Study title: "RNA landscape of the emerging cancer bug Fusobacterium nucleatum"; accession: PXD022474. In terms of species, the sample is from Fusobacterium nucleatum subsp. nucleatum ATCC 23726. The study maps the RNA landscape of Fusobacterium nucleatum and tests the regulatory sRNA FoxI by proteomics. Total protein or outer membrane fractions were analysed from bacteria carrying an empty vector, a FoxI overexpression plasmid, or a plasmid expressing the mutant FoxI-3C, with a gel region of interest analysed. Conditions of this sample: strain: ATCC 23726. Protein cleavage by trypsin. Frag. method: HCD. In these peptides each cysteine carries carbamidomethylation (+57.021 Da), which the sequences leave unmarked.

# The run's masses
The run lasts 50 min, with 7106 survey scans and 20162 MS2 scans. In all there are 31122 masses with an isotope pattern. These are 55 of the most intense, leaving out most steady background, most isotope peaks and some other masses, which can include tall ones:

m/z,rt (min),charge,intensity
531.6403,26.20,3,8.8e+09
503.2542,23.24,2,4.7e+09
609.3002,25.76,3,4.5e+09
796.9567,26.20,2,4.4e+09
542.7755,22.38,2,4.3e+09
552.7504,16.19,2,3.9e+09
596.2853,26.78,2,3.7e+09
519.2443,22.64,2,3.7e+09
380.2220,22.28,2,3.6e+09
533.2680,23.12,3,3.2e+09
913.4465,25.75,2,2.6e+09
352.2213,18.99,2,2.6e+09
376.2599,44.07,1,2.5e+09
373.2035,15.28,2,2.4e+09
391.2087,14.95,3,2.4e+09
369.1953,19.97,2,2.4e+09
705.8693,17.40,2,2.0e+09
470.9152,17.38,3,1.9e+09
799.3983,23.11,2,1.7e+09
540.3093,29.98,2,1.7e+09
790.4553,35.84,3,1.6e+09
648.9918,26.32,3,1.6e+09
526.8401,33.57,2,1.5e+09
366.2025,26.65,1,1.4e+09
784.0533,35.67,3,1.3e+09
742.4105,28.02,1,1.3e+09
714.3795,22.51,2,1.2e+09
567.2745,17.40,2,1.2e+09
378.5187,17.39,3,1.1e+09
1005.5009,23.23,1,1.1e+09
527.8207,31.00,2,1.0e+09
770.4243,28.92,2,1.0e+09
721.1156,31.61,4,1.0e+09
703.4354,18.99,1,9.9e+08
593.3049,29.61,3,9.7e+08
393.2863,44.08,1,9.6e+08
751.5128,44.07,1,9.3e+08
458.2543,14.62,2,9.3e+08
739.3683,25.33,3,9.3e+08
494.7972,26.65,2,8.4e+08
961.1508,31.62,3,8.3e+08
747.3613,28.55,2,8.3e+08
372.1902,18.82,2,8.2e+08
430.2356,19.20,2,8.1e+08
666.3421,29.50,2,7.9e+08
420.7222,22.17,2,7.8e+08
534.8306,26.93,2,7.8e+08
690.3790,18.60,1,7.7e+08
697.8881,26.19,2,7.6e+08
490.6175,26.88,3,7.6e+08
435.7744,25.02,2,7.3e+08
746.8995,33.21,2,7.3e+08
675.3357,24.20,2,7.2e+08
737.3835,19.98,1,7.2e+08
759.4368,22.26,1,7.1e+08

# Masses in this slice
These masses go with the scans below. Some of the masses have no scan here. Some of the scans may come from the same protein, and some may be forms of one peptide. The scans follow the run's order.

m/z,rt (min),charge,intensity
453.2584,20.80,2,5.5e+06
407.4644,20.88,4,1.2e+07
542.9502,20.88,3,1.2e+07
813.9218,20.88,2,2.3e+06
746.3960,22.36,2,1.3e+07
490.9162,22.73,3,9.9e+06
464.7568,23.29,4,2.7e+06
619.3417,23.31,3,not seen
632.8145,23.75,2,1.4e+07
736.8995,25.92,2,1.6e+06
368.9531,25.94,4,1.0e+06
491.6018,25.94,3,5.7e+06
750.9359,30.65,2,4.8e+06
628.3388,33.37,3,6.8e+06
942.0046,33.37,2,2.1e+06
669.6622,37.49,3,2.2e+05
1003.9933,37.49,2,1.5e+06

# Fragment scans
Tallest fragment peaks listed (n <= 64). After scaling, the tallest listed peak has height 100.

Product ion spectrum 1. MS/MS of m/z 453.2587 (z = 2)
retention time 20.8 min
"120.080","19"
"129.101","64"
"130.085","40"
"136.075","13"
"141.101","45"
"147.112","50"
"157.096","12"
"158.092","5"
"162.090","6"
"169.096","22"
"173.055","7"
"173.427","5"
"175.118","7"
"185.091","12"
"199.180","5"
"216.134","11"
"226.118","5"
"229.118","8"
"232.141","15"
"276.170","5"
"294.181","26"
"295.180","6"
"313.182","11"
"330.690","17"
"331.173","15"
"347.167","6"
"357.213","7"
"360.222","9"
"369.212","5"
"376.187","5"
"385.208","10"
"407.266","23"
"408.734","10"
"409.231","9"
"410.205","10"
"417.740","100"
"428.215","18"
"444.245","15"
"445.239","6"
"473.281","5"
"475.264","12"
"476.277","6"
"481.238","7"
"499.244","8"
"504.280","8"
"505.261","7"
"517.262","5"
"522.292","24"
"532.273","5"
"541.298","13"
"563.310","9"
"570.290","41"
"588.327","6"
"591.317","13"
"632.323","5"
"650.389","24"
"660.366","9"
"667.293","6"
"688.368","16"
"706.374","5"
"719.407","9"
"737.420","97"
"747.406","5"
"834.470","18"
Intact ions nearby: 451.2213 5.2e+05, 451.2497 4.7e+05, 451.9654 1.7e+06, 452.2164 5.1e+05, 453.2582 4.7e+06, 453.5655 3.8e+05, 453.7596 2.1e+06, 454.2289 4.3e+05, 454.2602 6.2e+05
Peptide: APSKDLFK
Estimated probability: 0.99
Protein: ABC transporter, ATP-binding protein (oppF4, D5RBU9)
Assignments: {"y1": 147.11, "y2": 294.18, "y3": 407.27, "y4": 522.29, "y5": 650.39, "y6": 737.42, "y6^2": 369.21, "y7": 834.47, "y7^2": 417.74, "b2": 169.10, "b5": 499.24, "y1-18": 129.10, "y1-17": 130.09, "y2-18": 276.17, "y4-18": 504.28, "y4-17": 505.26, "y6-18": 719.41, "y7-18^2": 408.73, "y7-17^2": 409.23, "b5-18": 481.24, "a2": 141.10, "p-18^2": 444.25, "internal-PS-28": 157.10, "internal-PS": 185.09, "internal-SK": 216.13, "internal-DL": 229.12, "internal-KDL": 357.21, "internal-DLF": 376.19, "internal-PSKD": 428.22, "internal-PSKDL": 541.30, "internal-PSKDLF": 688.37, "F immonium": 120.08}

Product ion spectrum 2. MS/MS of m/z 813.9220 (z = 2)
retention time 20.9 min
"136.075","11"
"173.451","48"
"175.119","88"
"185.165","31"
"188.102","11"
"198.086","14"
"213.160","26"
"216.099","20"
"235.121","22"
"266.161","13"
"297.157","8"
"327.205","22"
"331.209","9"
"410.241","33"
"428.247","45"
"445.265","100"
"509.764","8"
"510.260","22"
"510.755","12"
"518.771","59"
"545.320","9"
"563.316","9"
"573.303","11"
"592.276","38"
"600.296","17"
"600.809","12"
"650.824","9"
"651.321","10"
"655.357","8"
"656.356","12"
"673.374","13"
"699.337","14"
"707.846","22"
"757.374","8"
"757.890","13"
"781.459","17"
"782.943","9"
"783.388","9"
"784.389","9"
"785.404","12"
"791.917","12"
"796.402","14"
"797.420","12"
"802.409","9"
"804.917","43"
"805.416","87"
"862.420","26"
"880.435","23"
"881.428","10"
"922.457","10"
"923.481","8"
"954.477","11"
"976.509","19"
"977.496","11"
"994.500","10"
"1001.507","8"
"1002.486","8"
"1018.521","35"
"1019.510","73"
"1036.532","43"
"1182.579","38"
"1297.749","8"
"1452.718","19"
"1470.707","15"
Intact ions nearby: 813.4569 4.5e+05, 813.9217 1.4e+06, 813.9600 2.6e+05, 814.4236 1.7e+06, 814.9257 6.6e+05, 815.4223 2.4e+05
Peptide: LVNTYPHELDGGRR
Estimated probability: 0.99
Protein: ABC transporter, ATP-binding protein (oppF4, D5RBU9)
Assignments: {"y1": 175.12, "y4": 445.27, "y6": 673.37, "y7": 802.41, "y9": 1036.53, "y9^2": 518.77, "y10^2": 600.30, "y11^2": 650.82, "y12^2": 707.85, "y13^2": 757.37, "b2": 213.16, "b3": 327.21, "b4": 428.25, "b8": 954.48, "b10": 1182.58, "b13": 1452.72, "y6-18": 655.36, "y6-17": 656.36, "y7-17": 785.40, "y8-17": 922.46, "y9-18": 1018.52, "y9-17": 1019.51, "y9-18^2": 509.76, "y9-17^2": 510.26, "y12-17^2": 699.34, "b4-18": 410.24, "b5-18": 573.30, "a2": 185.17, "p-18^2": 804.92, "p-17^2": 805.42, "internal-NT-28": 188.10, "internal-NT-18": 198.09, "internal-NT": 216.10, "internal-PH": 235.12, "internal-PHELD": 592.28, "Y immonium": 136.08, "y11^2+i": 651.32}

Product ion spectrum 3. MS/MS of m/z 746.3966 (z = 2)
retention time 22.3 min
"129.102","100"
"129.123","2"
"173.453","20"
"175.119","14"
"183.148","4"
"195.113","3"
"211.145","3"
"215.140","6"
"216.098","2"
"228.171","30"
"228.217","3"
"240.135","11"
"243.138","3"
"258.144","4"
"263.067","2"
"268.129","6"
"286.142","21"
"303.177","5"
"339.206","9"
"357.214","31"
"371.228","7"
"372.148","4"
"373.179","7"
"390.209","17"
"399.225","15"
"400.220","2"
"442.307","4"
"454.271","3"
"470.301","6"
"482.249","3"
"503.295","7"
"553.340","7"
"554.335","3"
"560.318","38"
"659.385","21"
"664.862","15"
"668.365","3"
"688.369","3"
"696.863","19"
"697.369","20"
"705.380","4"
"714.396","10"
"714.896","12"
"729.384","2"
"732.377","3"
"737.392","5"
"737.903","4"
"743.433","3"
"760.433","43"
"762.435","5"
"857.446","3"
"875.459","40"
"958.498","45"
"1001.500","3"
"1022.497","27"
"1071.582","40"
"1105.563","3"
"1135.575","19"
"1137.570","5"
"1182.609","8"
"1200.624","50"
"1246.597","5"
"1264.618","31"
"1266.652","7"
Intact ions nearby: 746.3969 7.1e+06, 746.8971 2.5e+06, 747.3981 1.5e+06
Peptide: VKELM[Oxidation]DTVGLSQR
Estimated probability: 0.99
Protein: ABC transporter, ATP-binding protein (oppF4, D5RBU9)
Assignments: {"y1": 175.12, "y2": 303.18, "y3": 390.21, "y4": 503.30, "y5": 560.32, "y6": 659.39, "y7": 760.43, "y8": 875.46, "y9": 1022.50, "y10": 1135.58, "y11": 1264.62, "y12^2": 696.86, "b2": 228.17, "b3": 357.21, "b4": 470.30, "y8-18": 857.45, "y9-64": 958.50, "y10-64": 1071.58, "y11-64": 1200.62, "y12-64^2": 664.86, "b2-17": 211.15, "b3-18": 339.21, "b5-64": 553.34, "b6-64": 668.37, "a4": 442.31, "p-64^2": 714.40, "p-18^2": 737.39, "internal-SQ": 216.10, "internal-KE-18": 240.14, "internal-KE": 258.14, "internal-KEL": 371.23, "y12^2+i": 697.37, "p-64^2+i": 714.90}

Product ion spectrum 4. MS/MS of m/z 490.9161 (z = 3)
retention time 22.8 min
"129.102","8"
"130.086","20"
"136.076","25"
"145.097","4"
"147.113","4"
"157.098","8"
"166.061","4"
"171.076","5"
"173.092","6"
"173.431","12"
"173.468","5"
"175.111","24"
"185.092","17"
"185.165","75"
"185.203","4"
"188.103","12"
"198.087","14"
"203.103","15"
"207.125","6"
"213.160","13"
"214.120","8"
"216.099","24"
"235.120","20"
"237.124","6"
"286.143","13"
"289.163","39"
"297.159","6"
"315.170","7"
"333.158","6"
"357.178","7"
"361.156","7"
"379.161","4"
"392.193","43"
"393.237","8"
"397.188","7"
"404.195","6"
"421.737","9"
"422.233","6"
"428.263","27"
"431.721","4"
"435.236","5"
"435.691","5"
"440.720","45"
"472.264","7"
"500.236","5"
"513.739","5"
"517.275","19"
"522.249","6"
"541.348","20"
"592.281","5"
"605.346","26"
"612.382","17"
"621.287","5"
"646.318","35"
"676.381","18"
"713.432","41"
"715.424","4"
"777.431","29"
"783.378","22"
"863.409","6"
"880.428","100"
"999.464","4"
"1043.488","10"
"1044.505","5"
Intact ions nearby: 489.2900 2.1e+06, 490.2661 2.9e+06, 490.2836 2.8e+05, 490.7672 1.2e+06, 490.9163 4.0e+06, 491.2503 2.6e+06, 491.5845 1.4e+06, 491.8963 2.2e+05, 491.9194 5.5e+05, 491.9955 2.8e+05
Relative to scan 2, the neutral mass is about 156.10 Da lighter. The peaks in common include that scan's b2. Shifted by that mass, divided by the ion's charge: that scan's y4 to 289.16 (y3 here), y6 to 517.28 (y5 here), y7 to 646.32 (y6 here), y9 to 880.43 (y8 here), y9^2 to 440.72 (y8^2 here).
Peptide: LVNTYPHELDGGR
Estimated probability: 0.99
Protein: ABC transporter, ATP-binding protein (oppF4, D5RBU9)
Assignments: {"y3": 289.16, "y4": 404.20, "y5": 517.28, "y6": 646.32, "y7": 783.38, "y7^2": 392.19, "y8": 880.43, "y8^2": 440.72, "y9": 1043.49, "y9^2": 522.25, "b2": 213.16, "y8-17": 863.41, "y9-17^2": 513.74, "y11-17^2": 621.29, "a2": 185.17, "internal-NT-28": 188.10, "internal-NT-18": 198.09, "internal-PH-28": 207.13, "internal-VN": 214.12, "internal-NT": 216.10, "internal-PH": 235.12, "internal-LDG": 286.14, "internal-VNT-18": 297.16, "internal-VNT": 315.17, "internal-NTY": 379.16, "Y immonium": 136.08}

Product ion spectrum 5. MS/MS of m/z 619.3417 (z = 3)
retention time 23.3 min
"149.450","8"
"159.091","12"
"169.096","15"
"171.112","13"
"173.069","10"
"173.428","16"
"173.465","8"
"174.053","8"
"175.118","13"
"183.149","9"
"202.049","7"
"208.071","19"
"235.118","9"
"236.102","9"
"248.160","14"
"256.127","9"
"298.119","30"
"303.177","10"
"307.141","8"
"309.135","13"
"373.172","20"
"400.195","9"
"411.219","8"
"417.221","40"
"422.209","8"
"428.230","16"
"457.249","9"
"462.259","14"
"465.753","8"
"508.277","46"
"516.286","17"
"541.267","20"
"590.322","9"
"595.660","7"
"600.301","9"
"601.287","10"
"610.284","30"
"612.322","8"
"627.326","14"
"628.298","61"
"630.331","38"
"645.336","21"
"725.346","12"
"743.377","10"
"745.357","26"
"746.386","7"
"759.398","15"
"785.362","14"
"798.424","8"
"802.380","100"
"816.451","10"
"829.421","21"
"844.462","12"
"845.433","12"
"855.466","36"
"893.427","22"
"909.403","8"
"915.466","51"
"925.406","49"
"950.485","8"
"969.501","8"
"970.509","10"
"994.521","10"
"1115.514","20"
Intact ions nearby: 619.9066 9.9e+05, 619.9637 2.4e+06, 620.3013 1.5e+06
Peptide: APSKDLFKNPIHPYTK
Estimated probability: 0.99
Protein: ABC transporter, ATP-binding protein (oppF4, D5RBU9)
Assignments: {"y2": 248.16, "y3": 411.22, "y4": 508.28, "y5": 645.34, "y7": 855.47, "y7^2": 428.23, "y8": 969.50, "y14^2": 844.46, "y15^3": 595.66, "b2": 169.10, "b3": 256.13, "b6": 612.32, "b7": 759.40, "y5-18": 627.33, "y5-17": 628.30}

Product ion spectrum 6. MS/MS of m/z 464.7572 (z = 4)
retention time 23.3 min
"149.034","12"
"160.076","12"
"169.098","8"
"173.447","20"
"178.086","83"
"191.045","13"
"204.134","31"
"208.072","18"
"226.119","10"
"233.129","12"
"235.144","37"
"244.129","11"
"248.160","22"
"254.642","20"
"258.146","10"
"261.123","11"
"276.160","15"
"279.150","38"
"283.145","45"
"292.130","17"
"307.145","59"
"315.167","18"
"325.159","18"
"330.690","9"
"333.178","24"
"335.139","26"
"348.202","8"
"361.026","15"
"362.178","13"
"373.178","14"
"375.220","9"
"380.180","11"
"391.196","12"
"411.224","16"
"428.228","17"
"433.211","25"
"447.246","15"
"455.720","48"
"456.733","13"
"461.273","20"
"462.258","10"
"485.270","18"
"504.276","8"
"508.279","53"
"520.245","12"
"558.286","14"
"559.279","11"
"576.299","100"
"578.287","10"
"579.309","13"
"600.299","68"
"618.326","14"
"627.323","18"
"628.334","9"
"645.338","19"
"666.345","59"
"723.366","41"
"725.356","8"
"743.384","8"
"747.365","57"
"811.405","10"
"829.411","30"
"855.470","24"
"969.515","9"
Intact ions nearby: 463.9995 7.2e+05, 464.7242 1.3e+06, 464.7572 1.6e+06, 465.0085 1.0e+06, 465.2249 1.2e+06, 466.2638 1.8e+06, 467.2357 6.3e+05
Same neutral mass as scan 5, in a different charge state and at about the same time. The peaks in common include that scan's b2, y2, y3, y4, y5, y7 and y8.
Peptide: APSKDLFKNPIHPYTK
Estimated probability: 0.90
Protein: ABC transporter, ATP-binding protein (oppF4, D5RBU9)
Assignments: {"y2": 248.16, "y3": 411.22, "y4": 508.28, "y4^2": 254.64, "y5": 645.34, "y7": 855.47, "y8": 969.52, "y8^2": 485.27, "b2": 169.10, "y5-18": 627.32}

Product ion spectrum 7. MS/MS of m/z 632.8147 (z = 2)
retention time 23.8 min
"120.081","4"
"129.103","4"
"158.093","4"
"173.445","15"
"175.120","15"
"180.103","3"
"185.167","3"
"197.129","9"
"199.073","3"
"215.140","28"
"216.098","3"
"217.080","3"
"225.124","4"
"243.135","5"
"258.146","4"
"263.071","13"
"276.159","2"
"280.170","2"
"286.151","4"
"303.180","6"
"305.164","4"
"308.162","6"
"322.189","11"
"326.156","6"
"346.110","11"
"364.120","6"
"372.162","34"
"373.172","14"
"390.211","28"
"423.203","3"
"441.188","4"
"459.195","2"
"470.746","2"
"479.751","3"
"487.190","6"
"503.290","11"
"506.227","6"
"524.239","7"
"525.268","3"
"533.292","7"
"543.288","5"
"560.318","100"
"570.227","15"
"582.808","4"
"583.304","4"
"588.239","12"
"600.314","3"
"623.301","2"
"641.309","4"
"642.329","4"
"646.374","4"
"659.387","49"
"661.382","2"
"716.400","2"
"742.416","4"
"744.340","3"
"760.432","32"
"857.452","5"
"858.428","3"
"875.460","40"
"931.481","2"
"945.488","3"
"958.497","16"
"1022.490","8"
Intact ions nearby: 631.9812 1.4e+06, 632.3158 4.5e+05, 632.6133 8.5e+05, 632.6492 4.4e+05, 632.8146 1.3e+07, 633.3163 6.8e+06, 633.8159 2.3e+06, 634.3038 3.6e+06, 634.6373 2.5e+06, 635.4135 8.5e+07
Compared with scan 3, the neutral mass is about 227.16 Da lighter. Recurring here: that scan's y2, y3, y4, y5, y6, y7, y8 and y9. Shifted by that mass: that scan's b4 to 243.14 (b2 here).
Peptide: ELM[Oxidation]DTVGLSQR
Estimated probability: 0.99
Protein: ABC transporter, ATP-binding protein (oppF4, D5RBU9)
Assignments: {"y1": 175.12, "y2": 303.18, "y3": 390.21, "y4": 503.29, "y5": 560.32, "y6": 659.39, "y7": 760.43, "y8": 875.46, "y9": 1022.49, "b2": 243.14, "y1-17": 158.09, "y2-17": 286.15, "y5-17": 543.29, "y7-18": 742.42, "y8-18": 857.45, "y8-17": 858.43, "y9-64": 958.50, "b2-18": 225.12, "b3-18": 372.16, "b4-18": 487.19, "b5-18": 588.24, "a2": 215.14, "internal-SQ": 216.10, "internal-TVG": 258.15, "internal-M[Oxidation]D": 263.07, "internal-M[Oxidation]DT-18": 346.11, "internal-M[Oxidation]DT": 364.12, "internal-DTVG": 373.17}

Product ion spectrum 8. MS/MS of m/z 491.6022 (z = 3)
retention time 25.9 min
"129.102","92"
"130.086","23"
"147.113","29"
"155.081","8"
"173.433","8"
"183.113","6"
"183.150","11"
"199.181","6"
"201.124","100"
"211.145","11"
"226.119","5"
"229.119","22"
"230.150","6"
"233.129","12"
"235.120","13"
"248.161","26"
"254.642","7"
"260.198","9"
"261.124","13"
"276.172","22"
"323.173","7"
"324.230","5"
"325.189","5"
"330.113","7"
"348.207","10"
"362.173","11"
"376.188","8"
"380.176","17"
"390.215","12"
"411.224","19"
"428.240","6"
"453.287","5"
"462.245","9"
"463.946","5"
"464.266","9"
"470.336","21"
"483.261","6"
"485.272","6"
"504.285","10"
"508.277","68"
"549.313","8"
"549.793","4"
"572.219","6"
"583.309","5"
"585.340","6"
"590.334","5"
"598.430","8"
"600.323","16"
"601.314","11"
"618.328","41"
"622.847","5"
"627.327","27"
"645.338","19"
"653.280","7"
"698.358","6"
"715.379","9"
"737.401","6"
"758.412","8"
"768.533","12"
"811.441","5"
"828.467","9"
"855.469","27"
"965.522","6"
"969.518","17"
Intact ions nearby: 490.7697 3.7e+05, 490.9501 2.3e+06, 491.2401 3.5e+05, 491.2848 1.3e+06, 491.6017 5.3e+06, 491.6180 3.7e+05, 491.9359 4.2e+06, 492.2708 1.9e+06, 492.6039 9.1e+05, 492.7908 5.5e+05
Relative to scan 6, the neutral mass is about 383.21 Da lighter. Recurring here: scan 6's y2, y3, y4, y4^2, y5, y7 and y8.
Peptide: DLFKNPIHPYTK
Estimated probability: 0.99
Protein: ABC transporter, ATP-binding protein (oppF4, D5RBU9)
Assignments: {"y1": 147.11, "y2": 248.16, "y3": 411.22, "y4": 508.28, "y4^2": 254.64, "y5": 645.34, "y5^2": 323.17, "y6": 758.41, "y7": 855.47, "y7^2": 428.24, "y8": 969.52, "y9^2": 549.31, "y10^2": 622.85, "b2": 229.12, "b3": 376.19, "b4": 504.29, "b5": 618.33, "b6": 715.38, "b7": 828.47, "b8": 965.52, "b8^2": 483.26, "y1-18": 129.10, "y1-17": 130.09, "y2-18": 230.15, "y5-18": 627.33, "b5-18": 600.32, "b6-17": 698.36, "b7-17": 811.44, "a2": 201.12, "a5": 590.33, "internal-PI-28": 183.15, "internal-PI": 211.15, "internal-PY-28": 233.13, "internal-HP": 235.12, "internal-PY": 261.12, "internal-FK": 276.17, "internal-NPI": 325.19, "internal-PYT": 362.17, "internal-FKN": 390.22, "internal-KNPI": 453.29, "internal-NPIH": 462.25}

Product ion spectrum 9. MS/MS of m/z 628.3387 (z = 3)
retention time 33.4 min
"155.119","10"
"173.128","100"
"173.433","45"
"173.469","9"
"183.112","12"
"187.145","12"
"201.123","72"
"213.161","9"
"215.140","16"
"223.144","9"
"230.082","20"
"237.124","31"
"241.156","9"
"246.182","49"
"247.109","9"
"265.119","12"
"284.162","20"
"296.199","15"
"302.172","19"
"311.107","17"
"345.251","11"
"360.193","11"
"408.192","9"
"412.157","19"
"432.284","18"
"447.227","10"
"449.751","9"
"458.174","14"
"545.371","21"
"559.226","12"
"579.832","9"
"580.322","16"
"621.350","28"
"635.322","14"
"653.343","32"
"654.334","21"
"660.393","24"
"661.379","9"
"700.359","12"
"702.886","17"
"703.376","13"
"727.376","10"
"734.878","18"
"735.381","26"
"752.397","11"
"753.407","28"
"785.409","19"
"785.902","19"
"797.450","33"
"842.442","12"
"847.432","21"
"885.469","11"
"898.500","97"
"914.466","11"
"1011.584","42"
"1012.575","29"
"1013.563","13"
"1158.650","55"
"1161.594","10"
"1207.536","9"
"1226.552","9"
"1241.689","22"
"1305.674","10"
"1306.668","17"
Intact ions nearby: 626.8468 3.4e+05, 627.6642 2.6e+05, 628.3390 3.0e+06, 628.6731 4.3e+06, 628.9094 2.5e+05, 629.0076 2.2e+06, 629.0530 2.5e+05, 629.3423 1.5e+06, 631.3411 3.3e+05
Peptide: LSLTYM[Oxidation]FITHDLSVVK
Estimated probability: 0.99
Protein: ABC transporter, ATP-binding protein (oppF4, D5RBU9)
Assignments: {"y2": 246.18, "y3": 345.25, "y3^2": 173.13, "y4": 432.28, "y5": 545.37, "y6": 660.39, "y7": 797.45, "y8": 898.50, "y8^2": 449.75, "y9": 1011.58, "y10": 1158.65, "y10^2": 579.83, "y11": 1305.67, "y11^2": 653.34, "y12^2": 734.88, "y13^2": 785.41, "y15^2": 885.47, "b2": 201.12, "y11-64": 1241.69, "y11-64^2": 621.35, "y13-64^2": 753.41, "b2-18": 183.11, "b3-18": 296.20, "internal-LT-28": 187.15, "internal-LT": 215.14, "internal-TY-28": 237.12, "internal-TY-18": 247.11, "internal-TY": 265.12, "internal-SLT-18": 284.16, "internal-SLT": 302.17, "internal-YM[Oxidation]": 311.11, "internal-M[Oxidation]FI": 408.19, "internal-TYM[Oxidation]": 412.16, "internal-YM[Oxidation]F": 458.17, "internal-TYM[Oxidation]F": 559.23, "y12^2+i": 735.38}

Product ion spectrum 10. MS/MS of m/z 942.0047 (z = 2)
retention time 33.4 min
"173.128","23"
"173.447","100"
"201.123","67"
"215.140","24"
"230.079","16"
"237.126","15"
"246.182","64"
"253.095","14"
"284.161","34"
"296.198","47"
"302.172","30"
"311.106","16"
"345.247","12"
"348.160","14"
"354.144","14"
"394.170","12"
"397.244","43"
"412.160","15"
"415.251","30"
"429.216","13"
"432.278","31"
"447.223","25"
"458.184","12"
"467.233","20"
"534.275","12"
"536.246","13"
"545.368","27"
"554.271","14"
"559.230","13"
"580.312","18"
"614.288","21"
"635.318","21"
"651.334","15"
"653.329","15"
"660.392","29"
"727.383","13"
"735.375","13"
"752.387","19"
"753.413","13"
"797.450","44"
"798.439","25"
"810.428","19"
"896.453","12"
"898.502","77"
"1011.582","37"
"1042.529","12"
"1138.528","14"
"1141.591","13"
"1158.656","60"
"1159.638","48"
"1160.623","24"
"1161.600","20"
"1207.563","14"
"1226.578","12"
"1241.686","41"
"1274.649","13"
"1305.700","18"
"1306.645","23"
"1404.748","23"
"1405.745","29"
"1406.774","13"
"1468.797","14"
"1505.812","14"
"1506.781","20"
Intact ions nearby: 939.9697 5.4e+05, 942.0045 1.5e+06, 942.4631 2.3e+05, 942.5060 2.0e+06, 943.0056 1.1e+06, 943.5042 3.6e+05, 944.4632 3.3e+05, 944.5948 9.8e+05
The same neutral mass as scan 9, in a different charge state and at about the same time. Shared peaks include scan 9's y4, y5, y6, y7, y8, y9, y10 and y11.
Peptide: LSLTYM[Oxidation]FITHDLSVVK
Estimated probability: 0.99
Protein: ABC transporter, ATP-binding protein (oppF4, D5RBU9)
Assignments: {"y2": 246.18, "y3": 345.25, "y4": 432.28, "y5": 545.37, "y6": 660.39, "y7": 797.45, "y8": 898.50, "y9": 1011.58, "y10": 1158.66, "y11": 1305.70, "b2": 201.12, "b4": 415.25, "y11-64": 1241.69, "y12-64": 1404.75, "b3-18": 296.20, "b4-18": 397.24, "b11-64": 1274.65, "a2": 173.13, "internal-SLT-18": 284.16, "internal-SLT": 302.17, "y12-64+i": 1405.75}

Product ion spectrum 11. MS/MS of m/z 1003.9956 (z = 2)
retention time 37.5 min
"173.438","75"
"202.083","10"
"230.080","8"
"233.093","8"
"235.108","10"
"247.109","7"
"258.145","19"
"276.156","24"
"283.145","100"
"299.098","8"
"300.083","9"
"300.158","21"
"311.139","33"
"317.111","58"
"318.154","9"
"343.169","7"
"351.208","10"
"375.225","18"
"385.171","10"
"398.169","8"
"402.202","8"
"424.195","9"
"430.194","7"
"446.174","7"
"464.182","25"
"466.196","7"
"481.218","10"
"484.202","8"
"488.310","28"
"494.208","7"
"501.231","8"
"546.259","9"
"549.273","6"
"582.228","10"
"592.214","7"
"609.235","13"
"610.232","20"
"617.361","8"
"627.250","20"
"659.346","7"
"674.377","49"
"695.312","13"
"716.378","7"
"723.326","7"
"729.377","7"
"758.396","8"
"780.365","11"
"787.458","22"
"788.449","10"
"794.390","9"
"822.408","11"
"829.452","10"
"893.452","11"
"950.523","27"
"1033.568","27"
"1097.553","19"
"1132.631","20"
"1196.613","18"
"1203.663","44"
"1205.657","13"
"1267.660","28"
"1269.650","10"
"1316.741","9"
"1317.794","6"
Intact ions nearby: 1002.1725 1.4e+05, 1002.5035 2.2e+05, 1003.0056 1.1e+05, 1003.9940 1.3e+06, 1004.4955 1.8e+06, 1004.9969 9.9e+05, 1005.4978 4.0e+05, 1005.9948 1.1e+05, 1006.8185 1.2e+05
Peptide: YFSNDIAVM[Oxidation]YLGELVEK
Estimated probability: 0.99
Protein: ABC transporter, ATP-binding protein (oppF4, D5RBU9)
Assignments: {"y2": 276.16, "y3": 375.23, "y4": 488.31, "y5": 617.36, "y6": 674.38, "y7": 787.46, "y8": 950.52, "y9": 1097.55, "y9^2": 549.27, "y10": 1196.61, "y11": 1267.66, "b2": 311.14, "b3": 398.17, "b5": 627.25, "y2-18": 258.15, "y10-64": 1132.63, "y11-64": 1203.66, "y12-64": 1316.74, "b4-18": 494.21, "b5-18": 609.24, "a2": 283.15, "internal-SN": 202.08, "internal-FS": 235.11, "internal-VM[Oxidation]": 247.11, "internal-SND-18": 299.10, "internal-DIA": 300.16, "internal-SND": 317.11, "internal-SNDI": 430.19, "internal-FSND": 464.18}

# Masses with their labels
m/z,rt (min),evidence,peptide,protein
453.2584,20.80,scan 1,APSKDLFK,oppF4
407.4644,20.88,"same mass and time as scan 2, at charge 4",LVNTYPHELDGGRR,oppF4
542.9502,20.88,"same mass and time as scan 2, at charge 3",LVNTYPHELDGGRR,oppF4
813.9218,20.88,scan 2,LVNTYPHELDGGRR,oppF4
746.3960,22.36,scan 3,VKELM[Oxidation]DTVGLSQR,oppF4
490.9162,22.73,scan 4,LVNTYPHELDGGR,oppF4
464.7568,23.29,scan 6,APSKDLFKNPIHPYTK,oppF4
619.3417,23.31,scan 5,APSKDLFKNPIHPYTK,oppF4
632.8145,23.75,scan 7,ELM[Oxidation]DTVGLSQR,oppF4
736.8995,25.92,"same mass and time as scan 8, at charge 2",DLFKNPIHPYTK,oppF4
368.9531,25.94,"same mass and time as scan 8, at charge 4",DLFKNPIHPYTK,oppF4
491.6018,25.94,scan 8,DLFKNPIHPYTK,oppF4
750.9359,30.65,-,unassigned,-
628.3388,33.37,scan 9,LSLTYM[Oxidation]FITHDLSVVK,oppF4
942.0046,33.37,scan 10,LSLTYM[Oxidation]FITHDLSVVK,oppF4
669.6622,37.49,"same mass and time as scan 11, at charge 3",YFSNDIAVM[Oxidation]YLGELVEK,oppF4
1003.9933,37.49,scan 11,YFSNDIAVM[Oxidation]YLGELVEK,oppF4

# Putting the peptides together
- Scans 1, 2, 3, 4, 5, 6, 7, 8, 9, 10 and 11: 9 peptides of ABC transporter, ATP-binding protein (oppF4, D5RBU9). These scans cover residues 129-155 and 199-247 of its 324 residues.